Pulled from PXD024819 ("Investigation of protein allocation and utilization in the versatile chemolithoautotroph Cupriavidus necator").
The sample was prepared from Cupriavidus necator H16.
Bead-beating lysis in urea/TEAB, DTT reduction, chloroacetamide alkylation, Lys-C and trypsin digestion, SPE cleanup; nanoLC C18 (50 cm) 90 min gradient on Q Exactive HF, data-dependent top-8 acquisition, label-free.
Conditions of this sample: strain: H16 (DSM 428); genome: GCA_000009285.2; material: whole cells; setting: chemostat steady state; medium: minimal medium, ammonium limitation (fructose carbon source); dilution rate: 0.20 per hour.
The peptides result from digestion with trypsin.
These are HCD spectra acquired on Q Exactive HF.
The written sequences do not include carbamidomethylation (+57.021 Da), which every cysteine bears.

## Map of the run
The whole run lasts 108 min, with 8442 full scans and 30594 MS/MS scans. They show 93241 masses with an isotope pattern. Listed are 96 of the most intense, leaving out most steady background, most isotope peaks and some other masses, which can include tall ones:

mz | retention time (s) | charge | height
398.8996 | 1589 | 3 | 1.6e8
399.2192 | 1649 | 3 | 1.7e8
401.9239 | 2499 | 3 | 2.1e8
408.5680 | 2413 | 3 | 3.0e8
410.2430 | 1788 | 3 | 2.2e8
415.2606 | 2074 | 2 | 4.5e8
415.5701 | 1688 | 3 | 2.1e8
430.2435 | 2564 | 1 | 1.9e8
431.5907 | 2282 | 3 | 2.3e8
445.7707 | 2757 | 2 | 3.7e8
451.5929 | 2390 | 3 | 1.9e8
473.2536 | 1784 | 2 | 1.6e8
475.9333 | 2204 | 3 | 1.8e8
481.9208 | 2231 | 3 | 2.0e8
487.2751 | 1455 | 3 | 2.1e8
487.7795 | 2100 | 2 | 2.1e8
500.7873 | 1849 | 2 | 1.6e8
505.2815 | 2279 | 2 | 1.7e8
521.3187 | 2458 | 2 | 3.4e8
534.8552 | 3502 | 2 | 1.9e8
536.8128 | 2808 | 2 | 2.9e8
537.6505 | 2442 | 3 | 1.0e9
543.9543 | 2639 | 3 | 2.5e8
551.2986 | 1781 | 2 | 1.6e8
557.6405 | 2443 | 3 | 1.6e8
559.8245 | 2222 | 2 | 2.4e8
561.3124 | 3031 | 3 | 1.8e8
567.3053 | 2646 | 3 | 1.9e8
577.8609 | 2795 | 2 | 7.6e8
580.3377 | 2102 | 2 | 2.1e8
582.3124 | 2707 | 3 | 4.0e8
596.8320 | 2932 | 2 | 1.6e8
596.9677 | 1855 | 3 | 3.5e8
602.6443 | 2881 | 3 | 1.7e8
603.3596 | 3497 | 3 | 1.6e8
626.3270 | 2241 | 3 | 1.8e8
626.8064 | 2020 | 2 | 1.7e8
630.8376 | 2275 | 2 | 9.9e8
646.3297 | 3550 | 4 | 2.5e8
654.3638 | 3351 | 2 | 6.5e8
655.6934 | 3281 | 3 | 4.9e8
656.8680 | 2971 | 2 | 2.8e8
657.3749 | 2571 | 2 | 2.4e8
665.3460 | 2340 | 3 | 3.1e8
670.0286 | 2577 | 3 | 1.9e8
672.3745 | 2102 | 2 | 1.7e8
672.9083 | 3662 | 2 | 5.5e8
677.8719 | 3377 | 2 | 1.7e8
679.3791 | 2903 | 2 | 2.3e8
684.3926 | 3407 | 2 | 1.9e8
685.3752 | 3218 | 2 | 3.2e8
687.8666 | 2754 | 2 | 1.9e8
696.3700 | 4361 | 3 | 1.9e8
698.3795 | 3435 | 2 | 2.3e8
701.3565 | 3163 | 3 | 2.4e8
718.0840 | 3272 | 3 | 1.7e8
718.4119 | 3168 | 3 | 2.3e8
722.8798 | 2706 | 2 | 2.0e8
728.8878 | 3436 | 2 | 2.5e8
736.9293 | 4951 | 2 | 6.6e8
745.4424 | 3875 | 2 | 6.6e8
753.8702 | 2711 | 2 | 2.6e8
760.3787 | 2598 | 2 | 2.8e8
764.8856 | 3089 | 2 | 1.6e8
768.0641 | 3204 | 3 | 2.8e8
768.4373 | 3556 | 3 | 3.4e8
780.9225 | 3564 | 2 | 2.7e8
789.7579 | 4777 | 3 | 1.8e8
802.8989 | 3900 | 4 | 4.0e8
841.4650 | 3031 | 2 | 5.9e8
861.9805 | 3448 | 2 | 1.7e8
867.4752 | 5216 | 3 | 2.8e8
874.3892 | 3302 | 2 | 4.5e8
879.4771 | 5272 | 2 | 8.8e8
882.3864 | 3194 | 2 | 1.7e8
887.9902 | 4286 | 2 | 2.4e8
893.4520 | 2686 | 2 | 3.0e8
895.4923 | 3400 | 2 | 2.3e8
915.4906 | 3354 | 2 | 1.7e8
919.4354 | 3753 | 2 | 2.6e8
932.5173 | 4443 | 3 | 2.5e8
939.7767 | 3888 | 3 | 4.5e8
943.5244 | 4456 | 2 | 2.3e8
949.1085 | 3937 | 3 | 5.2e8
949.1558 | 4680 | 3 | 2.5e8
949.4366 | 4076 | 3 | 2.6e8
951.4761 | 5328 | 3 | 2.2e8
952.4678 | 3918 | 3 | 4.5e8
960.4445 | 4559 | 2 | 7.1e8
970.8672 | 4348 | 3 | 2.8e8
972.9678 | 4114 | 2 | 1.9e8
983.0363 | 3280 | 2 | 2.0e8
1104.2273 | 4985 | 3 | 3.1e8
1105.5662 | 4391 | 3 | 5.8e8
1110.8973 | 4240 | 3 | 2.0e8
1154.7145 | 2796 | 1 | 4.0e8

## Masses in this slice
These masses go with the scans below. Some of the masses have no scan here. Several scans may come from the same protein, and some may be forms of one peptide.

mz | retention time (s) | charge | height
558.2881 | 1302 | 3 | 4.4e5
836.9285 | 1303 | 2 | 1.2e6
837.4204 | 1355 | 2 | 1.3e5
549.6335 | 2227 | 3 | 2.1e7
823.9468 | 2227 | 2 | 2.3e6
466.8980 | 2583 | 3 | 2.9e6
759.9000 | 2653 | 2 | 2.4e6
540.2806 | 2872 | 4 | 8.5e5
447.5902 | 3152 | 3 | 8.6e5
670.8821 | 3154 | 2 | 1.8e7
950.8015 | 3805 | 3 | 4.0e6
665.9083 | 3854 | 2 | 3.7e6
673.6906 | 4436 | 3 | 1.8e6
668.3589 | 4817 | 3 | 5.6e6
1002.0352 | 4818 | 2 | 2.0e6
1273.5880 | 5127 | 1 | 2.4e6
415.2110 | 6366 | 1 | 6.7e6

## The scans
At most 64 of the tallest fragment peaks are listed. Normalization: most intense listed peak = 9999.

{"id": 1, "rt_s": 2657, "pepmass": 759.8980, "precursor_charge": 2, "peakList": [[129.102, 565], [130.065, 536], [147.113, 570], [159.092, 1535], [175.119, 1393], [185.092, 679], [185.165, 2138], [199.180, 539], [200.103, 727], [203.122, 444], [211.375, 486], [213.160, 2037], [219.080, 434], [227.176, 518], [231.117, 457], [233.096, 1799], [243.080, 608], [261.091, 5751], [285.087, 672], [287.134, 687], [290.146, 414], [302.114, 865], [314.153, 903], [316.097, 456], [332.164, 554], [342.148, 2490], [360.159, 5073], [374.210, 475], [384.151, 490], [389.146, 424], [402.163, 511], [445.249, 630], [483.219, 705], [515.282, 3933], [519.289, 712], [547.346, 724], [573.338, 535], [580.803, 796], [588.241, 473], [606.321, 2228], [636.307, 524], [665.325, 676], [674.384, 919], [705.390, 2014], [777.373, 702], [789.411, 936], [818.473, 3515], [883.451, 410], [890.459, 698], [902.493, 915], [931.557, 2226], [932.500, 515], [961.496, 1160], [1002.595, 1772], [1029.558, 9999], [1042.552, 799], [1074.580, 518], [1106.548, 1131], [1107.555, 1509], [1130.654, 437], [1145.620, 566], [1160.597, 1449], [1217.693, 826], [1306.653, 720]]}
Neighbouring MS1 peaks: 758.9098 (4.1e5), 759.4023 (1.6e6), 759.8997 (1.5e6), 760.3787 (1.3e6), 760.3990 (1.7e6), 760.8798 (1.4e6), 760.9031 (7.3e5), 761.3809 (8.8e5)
Matched peaks: y8 818.47; y6 606.32; y9 931.56; y7 705.39; y10 1002.60; imm W 159.09; y1 175.12; b2 302.11; y12 1217.69; y5 519.29; internal-SQA 287.13; internal-DSQA 402.16; b5 588.24; y11 1130.65; b3 389.15
Proposed peptides:
  WDSQAILVSGTVSR, 0.99
Source protein: Hypothetical lipoprotein (H16_B2304, Q0JYT8)
Probably co-isolated: EMVMPGDNVSITVK, charge 2, m/z 760.38; its peaks: y1 147.11; b2 261.09; b3 360.16; y5 547.35; y9 932.50; y10 1029.56; y11 1160.60

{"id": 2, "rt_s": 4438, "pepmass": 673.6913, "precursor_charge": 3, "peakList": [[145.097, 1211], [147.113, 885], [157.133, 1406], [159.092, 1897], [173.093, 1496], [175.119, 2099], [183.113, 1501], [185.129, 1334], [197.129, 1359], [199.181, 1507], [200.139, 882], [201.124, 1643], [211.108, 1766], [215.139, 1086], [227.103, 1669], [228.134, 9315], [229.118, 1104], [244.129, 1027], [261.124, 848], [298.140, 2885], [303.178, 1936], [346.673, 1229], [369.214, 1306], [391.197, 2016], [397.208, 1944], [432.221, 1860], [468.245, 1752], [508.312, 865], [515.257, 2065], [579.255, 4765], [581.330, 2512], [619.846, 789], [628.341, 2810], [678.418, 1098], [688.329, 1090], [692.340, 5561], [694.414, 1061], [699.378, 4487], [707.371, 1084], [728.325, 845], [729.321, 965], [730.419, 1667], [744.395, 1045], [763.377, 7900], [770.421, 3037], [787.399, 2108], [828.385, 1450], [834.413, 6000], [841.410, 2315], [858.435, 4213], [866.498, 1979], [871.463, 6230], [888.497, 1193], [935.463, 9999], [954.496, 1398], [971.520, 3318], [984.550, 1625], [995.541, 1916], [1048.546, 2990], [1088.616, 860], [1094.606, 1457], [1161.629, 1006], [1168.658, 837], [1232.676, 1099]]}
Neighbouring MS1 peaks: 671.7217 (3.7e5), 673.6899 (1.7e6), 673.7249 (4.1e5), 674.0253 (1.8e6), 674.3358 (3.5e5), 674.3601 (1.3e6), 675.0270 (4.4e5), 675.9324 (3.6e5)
Matched peaks: y9 935.46; b2 228.13; y7 763.38; y9-CH4SO 871.46; y8 834.41; y6 692.34; y5 579.26; y7-CH4SO 699.38; b8 858.44; b9 971.52; y10 1048.55; internal-PEA 298.14; y6-CH4SO 628.34; internal-PEAVAL 581.33; b8-NH3 841.41; b7 787.40; y1 175.12; y5-CH4SO 515.26; b3 391.20; internal-PEAV 397.21; y3 303.18; y4 432.22; b2-NH3 211.11; internal-PEAVA 468.25; internal-PE 227.10; y10-CH4SO 984.55; internal-TA 173.09; internal-AL-CO 157.13; b9-NH3 954.50; internal-IT-H2O 197.13; internal-AL 185.13; y6++ 346.67; internal-TA-CO 145.10; y12 1232.68; b6 688.33; internal-IT 215.14; internal-TAA 244.13; y11 1161.63; a2 200.14; internal-YP 261.12
Proposed peptides:
  LNYPEAVALITAAIM[Oxidation]EGAR, 0.99
Source protein: Urease subunit gamma (ureA, O30334)

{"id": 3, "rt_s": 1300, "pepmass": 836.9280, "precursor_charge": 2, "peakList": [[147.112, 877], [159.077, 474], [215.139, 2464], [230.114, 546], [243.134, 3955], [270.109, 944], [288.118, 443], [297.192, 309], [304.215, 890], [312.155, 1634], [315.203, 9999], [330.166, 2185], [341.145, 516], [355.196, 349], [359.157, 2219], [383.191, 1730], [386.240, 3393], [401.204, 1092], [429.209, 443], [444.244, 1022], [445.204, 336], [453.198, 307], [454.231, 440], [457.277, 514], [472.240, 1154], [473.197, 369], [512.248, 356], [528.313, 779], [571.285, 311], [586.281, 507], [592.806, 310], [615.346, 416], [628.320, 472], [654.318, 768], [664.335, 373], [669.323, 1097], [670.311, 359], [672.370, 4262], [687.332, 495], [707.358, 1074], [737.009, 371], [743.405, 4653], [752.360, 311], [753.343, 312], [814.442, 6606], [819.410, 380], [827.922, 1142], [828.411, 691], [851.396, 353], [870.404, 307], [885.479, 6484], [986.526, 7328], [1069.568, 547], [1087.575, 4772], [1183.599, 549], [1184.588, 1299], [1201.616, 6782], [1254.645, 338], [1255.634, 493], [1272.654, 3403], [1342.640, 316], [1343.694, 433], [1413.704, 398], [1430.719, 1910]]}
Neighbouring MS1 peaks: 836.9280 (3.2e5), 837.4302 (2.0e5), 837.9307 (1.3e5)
Matched peaks: y3 315.20; y12 986.53; y14 1201.62; y10 814.44; y11 885.48; y13 1087.58; y9 743.41; y8 672.37; b2 243.13; y15 1272.65; y4 386.24; a2 215.14; internal-ESAA 359.16; b3 330.17; y17 1430.72; b4-H2O 383.19; b3-H2O 312.16; y14-NH3 1184.59; b5 472.24; precursor-H2O++ 827.92; b7-H2O 669.32; b4 401.20; y17-NH3++ 707.36; a5 444.24; internal-ESA-H2O 270.11; y1 147.11; y6 528.31; precursor-NH3++ 828.41; y14-H2O 1183.60; y13-H2O 1069.57; internal-SAA 230.11; y5 457.28; b6 586.28; b7 687.33; y15-NH3 1255.63; internal-SA 159.08; y15-NH3++ 628.32; internal-ESA 288.12; b5-H2O 454.23; y16 1343.69; y7 615.35; y17-NH3 1413.70; b7-NH3 670.31; y15-H2O 1254.65; y3-H2O 297.19
Proposed peptides:
  IESAANTTAAAGSAAAPAK, 0.99
Source protein: Hypothetical lipoprotein (H16_B2304, Q0JYT8)

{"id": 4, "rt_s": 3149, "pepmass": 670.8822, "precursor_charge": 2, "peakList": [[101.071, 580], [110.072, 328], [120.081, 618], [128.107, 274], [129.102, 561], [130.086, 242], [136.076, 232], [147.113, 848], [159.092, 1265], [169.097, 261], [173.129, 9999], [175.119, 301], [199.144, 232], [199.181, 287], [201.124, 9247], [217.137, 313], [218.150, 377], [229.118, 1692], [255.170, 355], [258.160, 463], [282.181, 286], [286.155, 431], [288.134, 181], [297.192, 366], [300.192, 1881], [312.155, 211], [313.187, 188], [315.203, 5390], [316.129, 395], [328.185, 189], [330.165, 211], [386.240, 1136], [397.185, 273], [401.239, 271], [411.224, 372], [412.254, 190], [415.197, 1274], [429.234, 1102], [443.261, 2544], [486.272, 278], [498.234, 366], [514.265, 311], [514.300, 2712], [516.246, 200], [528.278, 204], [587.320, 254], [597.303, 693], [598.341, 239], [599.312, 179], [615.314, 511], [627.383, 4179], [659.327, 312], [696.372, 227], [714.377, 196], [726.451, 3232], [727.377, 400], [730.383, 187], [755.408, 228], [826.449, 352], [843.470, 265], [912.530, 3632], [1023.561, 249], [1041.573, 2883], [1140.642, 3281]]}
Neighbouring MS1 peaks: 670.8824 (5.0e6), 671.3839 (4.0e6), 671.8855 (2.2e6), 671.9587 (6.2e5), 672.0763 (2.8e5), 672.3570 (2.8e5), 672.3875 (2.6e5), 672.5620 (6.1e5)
Matched peaks: a2 173.13; b2 201.12; y3 315.20; y7 627.38; y9 912.53; y11 1140.64; y8 726.45; y10 1041.57; y6 514.30; y5 443.26; b3 300.19; internal-VE 229.12; internal-VEW 415.20; imm W 159.09; y4 386.24; b4 429.23; y1 147.11; b5-H2O 597.30; y1-H2O 129.10; b5 615.31; internal-WV-CO 258.16; internal-WV 286.16; internal-EW 316.13; y2 218.15; b4-H2O 411.22; y3-H2O 297.19; internal-VVEW 514.27; b3-H2O 282.18; internal-VEW-H2O 397.19; a4 401.24; internal-AP 169.10; a5 587.32; y10-H2O 1023.56; y1-NH3 130.09; internal-VV 199.14; b6-H2O 696.37; internal-EWVL 528.28; b6 714.38; internal-VVE 328.19; internal-LAGA 313.19; internal-EW-CO 288.13
Proposed peptides:
  TVVEWVLAGAPAK, 0.99
Source protein: C-type cytochrome (H16_A3570, Q0K5U3)

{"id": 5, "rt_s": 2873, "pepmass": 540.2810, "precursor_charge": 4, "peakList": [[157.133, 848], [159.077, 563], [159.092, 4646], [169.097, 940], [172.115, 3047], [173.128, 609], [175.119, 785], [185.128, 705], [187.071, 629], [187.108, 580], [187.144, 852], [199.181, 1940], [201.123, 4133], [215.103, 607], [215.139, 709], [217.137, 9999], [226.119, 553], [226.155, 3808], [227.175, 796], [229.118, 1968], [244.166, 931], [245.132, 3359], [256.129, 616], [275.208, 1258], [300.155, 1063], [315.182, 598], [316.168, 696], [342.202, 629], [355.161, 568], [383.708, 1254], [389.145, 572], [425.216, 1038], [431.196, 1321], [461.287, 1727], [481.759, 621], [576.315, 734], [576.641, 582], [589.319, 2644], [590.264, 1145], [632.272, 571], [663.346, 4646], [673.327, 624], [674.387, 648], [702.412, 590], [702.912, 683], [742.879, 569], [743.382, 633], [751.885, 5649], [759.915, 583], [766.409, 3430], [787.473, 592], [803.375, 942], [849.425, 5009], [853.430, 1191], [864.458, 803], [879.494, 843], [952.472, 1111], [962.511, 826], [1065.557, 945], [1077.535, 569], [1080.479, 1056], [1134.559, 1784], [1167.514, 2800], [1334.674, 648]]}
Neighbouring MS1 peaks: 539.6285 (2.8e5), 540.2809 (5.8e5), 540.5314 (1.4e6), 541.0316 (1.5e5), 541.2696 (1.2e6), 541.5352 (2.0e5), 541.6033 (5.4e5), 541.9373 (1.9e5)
Matched peaks: a2 217.14; y13++ 751.89; y6 849.43; imm W 159.09; y5 663.35; internal-SL 201.12; internal-PK 226.16; b2 245.13; internal-DI 229.12; y9 1134.56; y3 461.29; b4 431.20; y2 275.21; internal-LAD 300.16; y6++ 425.22; internal-PA 169.10; internal-LA-CO 157.13; y7 962.51; y15++ 864.46; y4 576.32; internal-LA 185.13; b3 316.17; y11 1334.67; y13-H2O++ 13C 743.38; internal-AD 187.07; y7++ 481.76; internal-PAS 256.13; internal-SL-CO 173.13; internal-WK 315.18; y15+++ 576.64; internal-WSD 389.15; y8 1077.54; y13-H2O++ 742.88; internal-AS 159.08
Proposed peptides:
  MLADPKPASLGDIWSDWKK, 0.99
Source protein: Hypothetical lipoprotein (H16_B2304, Q0JYT8)

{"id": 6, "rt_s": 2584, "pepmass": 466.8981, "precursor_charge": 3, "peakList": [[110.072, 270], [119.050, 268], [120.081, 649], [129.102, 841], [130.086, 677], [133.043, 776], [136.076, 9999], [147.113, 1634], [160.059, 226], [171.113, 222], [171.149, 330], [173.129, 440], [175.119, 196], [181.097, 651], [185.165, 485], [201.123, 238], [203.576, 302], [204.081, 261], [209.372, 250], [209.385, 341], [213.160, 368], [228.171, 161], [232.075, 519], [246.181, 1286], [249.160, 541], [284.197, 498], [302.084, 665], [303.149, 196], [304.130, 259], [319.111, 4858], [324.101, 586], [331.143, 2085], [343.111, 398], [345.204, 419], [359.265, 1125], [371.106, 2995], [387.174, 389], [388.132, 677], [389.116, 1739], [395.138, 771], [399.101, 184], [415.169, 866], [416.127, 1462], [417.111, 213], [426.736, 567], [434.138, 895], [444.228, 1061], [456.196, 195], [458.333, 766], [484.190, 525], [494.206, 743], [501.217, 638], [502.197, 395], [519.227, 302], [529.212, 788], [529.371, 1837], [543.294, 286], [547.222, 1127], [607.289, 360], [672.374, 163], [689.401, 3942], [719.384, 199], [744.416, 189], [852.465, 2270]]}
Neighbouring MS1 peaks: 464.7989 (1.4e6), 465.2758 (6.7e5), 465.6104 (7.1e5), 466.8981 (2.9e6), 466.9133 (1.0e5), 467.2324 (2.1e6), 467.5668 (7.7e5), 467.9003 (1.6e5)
Matched peaks: none
Proposed peptides: unidentified

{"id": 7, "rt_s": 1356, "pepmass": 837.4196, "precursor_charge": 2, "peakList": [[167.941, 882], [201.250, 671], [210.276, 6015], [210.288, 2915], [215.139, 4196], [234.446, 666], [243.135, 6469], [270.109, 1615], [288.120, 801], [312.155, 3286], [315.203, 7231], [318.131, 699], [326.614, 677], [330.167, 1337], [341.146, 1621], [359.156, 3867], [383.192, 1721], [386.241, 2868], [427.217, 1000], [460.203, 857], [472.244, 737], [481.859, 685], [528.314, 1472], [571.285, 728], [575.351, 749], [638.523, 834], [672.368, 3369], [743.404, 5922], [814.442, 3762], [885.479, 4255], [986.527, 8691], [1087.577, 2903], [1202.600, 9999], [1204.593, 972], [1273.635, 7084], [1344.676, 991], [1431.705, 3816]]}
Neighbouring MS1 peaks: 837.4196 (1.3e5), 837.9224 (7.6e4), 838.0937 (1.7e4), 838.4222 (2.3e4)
Against scan 3, the neutral mass is about 0.98 Da heavier. Recurring here: that scan's y4, y6, y8, y9, y10, y11, y12 and y13. Shifted by that mass: that scan's y14 to 1202.60, y15 to 1273.64, y16 to 1344.68, y17 to 1431.71.
Matched peaks: y14 1202.60; y12 986.53; y3 315.20; y15 1273.64; b2 243.14; y9 743.40; y11 885.48; a2 215.14; internal-ESAA 359.16; y17 1431.71; y10 814.44; y8 672.37; b3-H2O 312.16; y13 1087.58; y4 386.24; b4-H2O 383.19; internal-ESA-H2O 270.11; y6 528.31; b3 330.17; y16 1344.68; internal-ESA 288.12; b5 472.24; internal-N[Deamidated]TT 318.13
Proposed peptides:
  IESAAN[Deamidated]TTAAAGSAAAPAK, 0.99
Source protein: Hypothetical lipoprotein (H16_B2304, Q0JYT8)

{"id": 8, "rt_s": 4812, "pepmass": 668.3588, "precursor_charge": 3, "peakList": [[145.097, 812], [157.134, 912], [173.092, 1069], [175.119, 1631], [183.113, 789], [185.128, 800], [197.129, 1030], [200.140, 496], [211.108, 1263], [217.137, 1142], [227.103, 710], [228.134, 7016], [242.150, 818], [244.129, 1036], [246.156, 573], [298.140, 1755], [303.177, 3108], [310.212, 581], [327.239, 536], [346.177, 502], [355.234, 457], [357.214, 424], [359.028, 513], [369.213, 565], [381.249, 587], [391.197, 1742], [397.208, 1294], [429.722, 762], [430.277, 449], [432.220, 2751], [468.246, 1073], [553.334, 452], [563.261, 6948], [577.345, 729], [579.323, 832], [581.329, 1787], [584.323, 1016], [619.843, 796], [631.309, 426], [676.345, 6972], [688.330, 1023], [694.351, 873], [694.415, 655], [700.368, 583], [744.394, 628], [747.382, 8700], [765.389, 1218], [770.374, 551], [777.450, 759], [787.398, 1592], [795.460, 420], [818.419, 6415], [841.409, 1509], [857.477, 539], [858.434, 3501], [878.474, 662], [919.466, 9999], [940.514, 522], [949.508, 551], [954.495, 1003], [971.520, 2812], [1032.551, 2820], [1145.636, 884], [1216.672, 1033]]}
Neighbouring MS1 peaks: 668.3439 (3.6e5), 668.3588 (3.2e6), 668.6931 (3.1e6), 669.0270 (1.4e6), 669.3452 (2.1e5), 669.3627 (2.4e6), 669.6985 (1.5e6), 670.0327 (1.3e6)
Against scan 2, this peptide measures about 16.00 Da lighter. Recurring here: that scan's b3, b6, b7, b8, b9, y1, y3 and y4. Moved by the same mass: that scan's y5 to 563.26, y6 to 676.35, y7 to 747.38, y8 to 818.42, y9 to 919.47.
Matched peaks: y9 919.47; y7 747.38; b2 228.13; y6 676.35; y5 563.26; y8 818.42; b8 858.43; y3 303.18; y10 1032.55; b9 971.52; y4 432.22; internal-PEAVAL 581.33; internal-PEA 298.14; b3 391.20; y1 175.12; b7 787.40; b8-NH3 841.41; internal-PEAV 397.21; b2-NH3 211.11; internal-PEAVA 468.25; internal-TA 173.09; internal-TAA 244.13; y12 1216.67; b6 688.33; b9-NH3 954.50; internal-AL-CO 157.13; y11 1145.64; internal-AVA 242.15; internal-TA-CO 145.10; internal-AL 185.13; internal-PE 227.10; y2 246.16; b7-NH3 770.37; a2 200.14; internal-AVAL 355.23; internal-ITAA 357.21
Proposed peptides:
  LNYPEAVALITAAIMEGAR, 0.99
Source protein: Urease subunit gamma (ureA, O30334)

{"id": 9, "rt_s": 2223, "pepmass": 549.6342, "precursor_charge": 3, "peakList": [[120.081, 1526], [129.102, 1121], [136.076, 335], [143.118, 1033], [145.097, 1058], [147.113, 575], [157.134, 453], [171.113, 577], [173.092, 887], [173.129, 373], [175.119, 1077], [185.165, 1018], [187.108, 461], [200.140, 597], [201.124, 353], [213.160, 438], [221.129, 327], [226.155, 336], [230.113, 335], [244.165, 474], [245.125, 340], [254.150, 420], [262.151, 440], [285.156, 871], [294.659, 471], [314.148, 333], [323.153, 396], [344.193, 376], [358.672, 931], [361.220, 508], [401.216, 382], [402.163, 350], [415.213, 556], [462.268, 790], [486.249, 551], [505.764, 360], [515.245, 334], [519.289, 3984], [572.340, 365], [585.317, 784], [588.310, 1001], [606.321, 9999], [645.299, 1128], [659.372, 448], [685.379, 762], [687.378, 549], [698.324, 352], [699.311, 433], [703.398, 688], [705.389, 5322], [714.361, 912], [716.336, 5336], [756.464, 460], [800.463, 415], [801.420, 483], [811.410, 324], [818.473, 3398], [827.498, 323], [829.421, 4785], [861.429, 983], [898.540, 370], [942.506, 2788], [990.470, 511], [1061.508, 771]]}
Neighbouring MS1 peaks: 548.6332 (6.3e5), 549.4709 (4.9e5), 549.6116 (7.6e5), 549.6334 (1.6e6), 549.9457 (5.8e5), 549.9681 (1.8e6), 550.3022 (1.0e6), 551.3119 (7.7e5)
Against scan 1, this peptide measures about 128.10 Da heavier. Recurring here: scan 1's y1, y5, y6, y7 and y8. Shifted by that mass: that scan's b5 to 716.34 (b6 here).
Matched peaks: y6 606.32; b6 716.34; y7 705.39; b7 829.42; y5 519.29; y8 818.47; b8 942.51; b5 645.30; y1 175.12; internal-LV-CO 185.17; y6-H2O 588.31; b6++ 358.67; y4 462.27; b7++ 415.21; y7-H2O 687.38; y3 361.22; a7 801.42; y6-H2O++ 294.66; internal-VS 187.11; y2 262.15; internal-LV 213.16; b6-NH3 699.31; y8-H2O 800.46; b5++ 323.15; y3-NH3 344.19; internal-TV-CO 173.13; internal-TV 201.12; b6-H2O 698.32; internal-DSQA 402.16; y2-NH3 245.13; b5-H2O++ 314.15; b7-H2O 811.41
Proposed peptides:
  KWDSQAILVSGTVSR, 0.99
Source protein: Hypothetical lipoprotein (H16_B2304, Q0JYT8)

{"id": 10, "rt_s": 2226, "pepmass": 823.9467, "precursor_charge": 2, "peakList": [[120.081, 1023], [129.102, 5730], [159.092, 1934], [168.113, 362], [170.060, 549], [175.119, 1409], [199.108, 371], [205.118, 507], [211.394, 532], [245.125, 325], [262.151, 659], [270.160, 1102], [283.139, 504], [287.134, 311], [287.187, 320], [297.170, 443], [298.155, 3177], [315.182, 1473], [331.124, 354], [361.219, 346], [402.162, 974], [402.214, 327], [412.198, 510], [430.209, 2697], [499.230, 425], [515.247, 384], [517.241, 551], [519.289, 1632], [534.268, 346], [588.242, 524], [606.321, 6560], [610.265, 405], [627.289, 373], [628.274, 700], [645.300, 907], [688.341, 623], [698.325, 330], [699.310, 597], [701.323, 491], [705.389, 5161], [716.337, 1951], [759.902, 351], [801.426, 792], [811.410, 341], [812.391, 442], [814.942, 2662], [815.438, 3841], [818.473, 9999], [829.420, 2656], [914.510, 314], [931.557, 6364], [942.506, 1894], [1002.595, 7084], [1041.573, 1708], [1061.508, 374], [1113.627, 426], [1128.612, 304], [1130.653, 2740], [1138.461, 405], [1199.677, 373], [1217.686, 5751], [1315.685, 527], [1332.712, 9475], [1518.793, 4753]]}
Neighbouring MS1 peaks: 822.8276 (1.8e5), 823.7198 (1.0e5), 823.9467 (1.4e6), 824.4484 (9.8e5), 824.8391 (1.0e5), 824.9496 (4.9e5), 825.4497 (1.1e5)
Same neutral mass as scan 9, at another charge and at about the same time. The peaks in common include that scan's b8, y1, y2, y3, y5, y6, y7 and y8.
Matched peaks: y8 818.47; y13 1332.71; y10 1002.60; y6 606.32; y9 931.56; y12 1217.69; y7 705.39; y14 1518.79; precursor-NH3++ 815.44; b2-NH3 298.16; y11 1130.65; b3 430.21; precursor-H2O++ 814.94; b7 829.42; b6 716.34; imm W 159.09; b8 942.51; b9 1041.57; y5 519.29; b2 315.18; y1 175.12; internal-DSQA 402.16; b5 645.30; a7 801.43; b5-NH3 628.27; y2 262.15; a6 688.34; b6-NH3 699.31; b4 517.24; y13-NH3 1315.69; b3-H2O 412.20; b2-H2O 297.17; b7-NH3 812.39; y11-NH3 1113.63; b4-H2O 499.23; y12-H2O 1199.68; b5-H2O 627.29; internal-DSQ 331.12; y14++ 759.90; y3 361.22; b7-H2O 811.41; b6-H2O 698.33; a3 402.21; y2-NH3 245.13; a2 287.19; a8 914.51; internal-SQA 287.13; b10 1128.61
Proposed peptides:
  KWDSQAILVSGTVSR, 0.99
Source protein: Hypothetical lipoprotein (H16_B2304, Q0JYT8)

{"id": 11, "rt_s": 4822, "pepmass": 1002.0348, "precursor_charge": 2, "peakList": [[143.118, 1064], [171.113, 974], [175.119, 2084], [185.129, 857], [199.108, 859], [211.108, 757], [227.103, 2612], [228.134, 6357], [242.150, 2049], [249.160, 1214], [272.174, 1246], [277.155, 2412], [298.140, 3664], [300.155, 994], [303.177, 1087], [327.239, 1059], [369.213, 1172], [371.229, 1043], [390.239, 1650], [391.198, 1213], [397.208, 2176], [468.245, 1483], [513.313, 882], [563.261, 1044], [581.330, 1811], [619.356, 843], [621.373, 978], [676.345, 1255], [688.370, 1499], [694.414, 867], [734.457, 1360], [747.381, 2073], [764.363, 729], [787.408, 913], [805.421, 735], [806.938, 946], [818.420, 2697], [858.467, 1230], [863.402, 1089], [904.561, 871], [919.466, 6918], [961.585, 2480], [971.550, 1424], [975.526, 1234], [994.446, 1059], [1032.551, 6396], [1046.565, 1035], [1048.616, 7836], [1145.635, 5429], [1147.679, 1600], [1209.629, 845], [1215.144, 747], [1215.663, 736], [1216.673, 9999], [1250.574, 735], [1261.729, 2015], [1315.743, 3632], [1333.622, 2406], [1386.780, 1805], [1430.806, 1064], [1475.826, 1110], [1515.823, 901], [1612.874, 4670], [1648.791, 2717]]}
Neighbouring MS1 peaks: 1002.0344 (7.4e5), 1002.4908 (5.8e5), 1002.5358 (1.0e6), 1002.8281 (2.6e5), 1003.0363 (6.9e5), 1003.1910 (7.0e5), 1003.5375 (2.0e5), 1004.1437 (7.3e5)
The same neutral mass as scan 8, in a different charge state and at about the same time. Shared peaks include scan 8's y5, y6, y7, y8, y9, y10, y11 and y12.
Matched peaks: y12 1216.67; y9 919.47; y10 1032.55; b2 228.13; y11 1145.64; y16 1612.87; internal-PEA 298.14; y13 1315.74; y8 818.42; internal-PE 227.10; internal-PEAV 397.21; y1 175.12; y7 747.38; internal-AVA 242.15; internal-PEAVAL 581.33; y14 1386.78; internal-PEAVA 468.25; y6 676.35; b3 391.20; y3 303.18; internal-AV-CO 143.12; y5 563.26; internal-EAV 300.16; internal-AV 171.11; y16++ 806.94; y15 1515.82; internal-PE-CO 199.11; internal-AL 185.13; b2-NH3 211.11
Proposed peptides:
  LNYPEAVALITAAIMEGAR, 0.99
Source protein: Urease subunit gamma (ureA, O30334)

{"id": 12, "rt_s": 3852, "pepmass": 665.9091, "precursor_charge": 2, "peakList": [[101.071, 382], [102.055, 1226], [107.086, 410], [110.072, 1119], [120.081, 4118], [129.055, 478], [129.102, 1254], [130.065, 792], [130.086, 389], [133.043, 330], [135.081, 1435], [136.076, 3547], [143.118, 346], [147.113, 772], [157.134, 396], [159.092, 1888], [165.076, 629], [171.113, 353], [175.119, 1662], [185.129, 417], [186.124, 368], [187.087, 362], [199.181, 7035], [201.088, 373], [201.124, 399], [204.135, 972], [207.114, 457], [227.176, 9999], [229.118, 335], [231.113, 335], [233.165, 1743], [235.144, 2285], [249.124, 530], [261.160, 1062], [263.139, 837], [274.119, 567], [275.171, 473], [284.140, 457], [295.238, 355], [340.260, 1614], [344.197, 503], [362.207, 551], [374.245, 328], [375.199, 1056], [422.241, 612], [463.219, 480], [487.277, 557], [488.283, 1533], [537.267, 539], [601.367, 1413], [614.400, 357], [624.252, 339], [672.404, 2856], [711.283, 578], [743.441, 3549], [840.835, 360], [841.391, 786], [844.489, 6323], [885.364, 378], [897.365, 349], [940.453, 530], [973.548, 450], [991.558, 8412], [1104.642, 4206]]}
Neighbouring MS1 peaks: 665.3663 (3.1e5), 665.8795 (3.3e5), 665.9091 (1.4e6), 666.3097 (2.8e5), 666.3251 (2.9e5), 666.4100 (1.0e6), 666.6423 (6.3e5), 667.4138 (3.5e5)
Matched peaks: b2 227.18; y9 991.56; a2 199.18; y8 844.49; y10 1104.64; imm F 120.08; y7 743.44; y6 672.40; internal-IF-CO 233.17; y1 175.12; b3 340.26; y4 488.28; y5 601.37; imm E 102.06; internal-IF 261.16; y3 375.20; y9-H2O++ 487.28; internal-IFT 362.21; internal-FT 249.12; internal-IFT-H2O 344.20; y9-H2O 973.55; internal-AL 185.13; internal-AL-CO 157.13; internal-AE 201.09; internal-FT-H2O 231.11; internal-LIF 374.25
Proposed peptides:
  LLIFTAALLAER, 0.99
Source protein: Urease subunit gamma (ureA, O30334)

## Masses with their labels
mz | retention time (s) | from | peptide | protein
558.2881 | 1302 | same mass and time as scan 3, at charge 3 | IESAANTTAAAGSAAAPAK | Hypothetical lipoprotein (Q0JYT8)
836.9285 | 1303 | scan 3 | IESAANTTAAAGSAAAPAK | Hypothetical lipoprotein (Q0JYT8)
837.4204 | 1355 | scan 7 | IESAAN[Deamidated]TTAAAGSAAAPAK | Hypothetical lipoprotein (Q0JYT8)
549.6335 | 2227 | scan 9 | KWDSQAILVSGTVSR | Hypothetical lipoprotein (Q0JYT8)
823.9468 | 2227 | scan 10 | KWDSQAILVSGTVSR | Hypothetical lipoprotein (Q0JYT8)
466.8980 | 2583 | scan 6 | unknown | -
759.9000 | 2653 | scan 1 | WDSQAILVSGTVSR | Hypothetical lipoprotein (Q0JYT8)
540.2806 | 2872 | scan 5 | MLADPKPASLGDIWSDWKK | Hypothetical lipoprotein (Q0JYT8)
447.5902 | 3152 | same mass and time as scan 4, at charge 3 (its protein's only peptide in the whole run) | TVVEWVLAGAPAK | C-type cytochrome (Q0K5U3) (rests on one peptide)
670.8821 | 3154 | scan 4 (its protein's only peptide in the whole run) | TVVEWVLAGAPAK | C-type cytochrome (Q0K5U3) (rests on one peptide)
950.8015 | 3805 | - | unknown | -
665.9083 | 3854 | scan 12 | LLIFTAALLAER | ureA
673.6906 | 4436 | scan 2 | LNYPEAVALITAAIM[Oxidation]EGAR | ureA
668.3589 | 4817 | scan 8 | LNYPEAVALITAAIMEGAR | ureA
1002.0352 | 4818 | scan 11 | LNYPEAVALITAAIMEGAR | ureA
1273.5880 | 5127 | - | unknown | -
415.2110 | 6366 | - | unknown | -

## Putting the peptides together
- Scans 1, 3, 5, 7, 9 and 10: 4 peptides of Hypothetical lipoprotein (H16_B2304, Q0JYT8). These scans cover residues 46-64, 72-86 and 168-186 of its 206 residues.
- Scans 2, 8, 11 and 12: 2 peptides of Urease subunit gamma (ureA, O30334). These scans cover residues 11-22 and 30-48 of its 100 residues.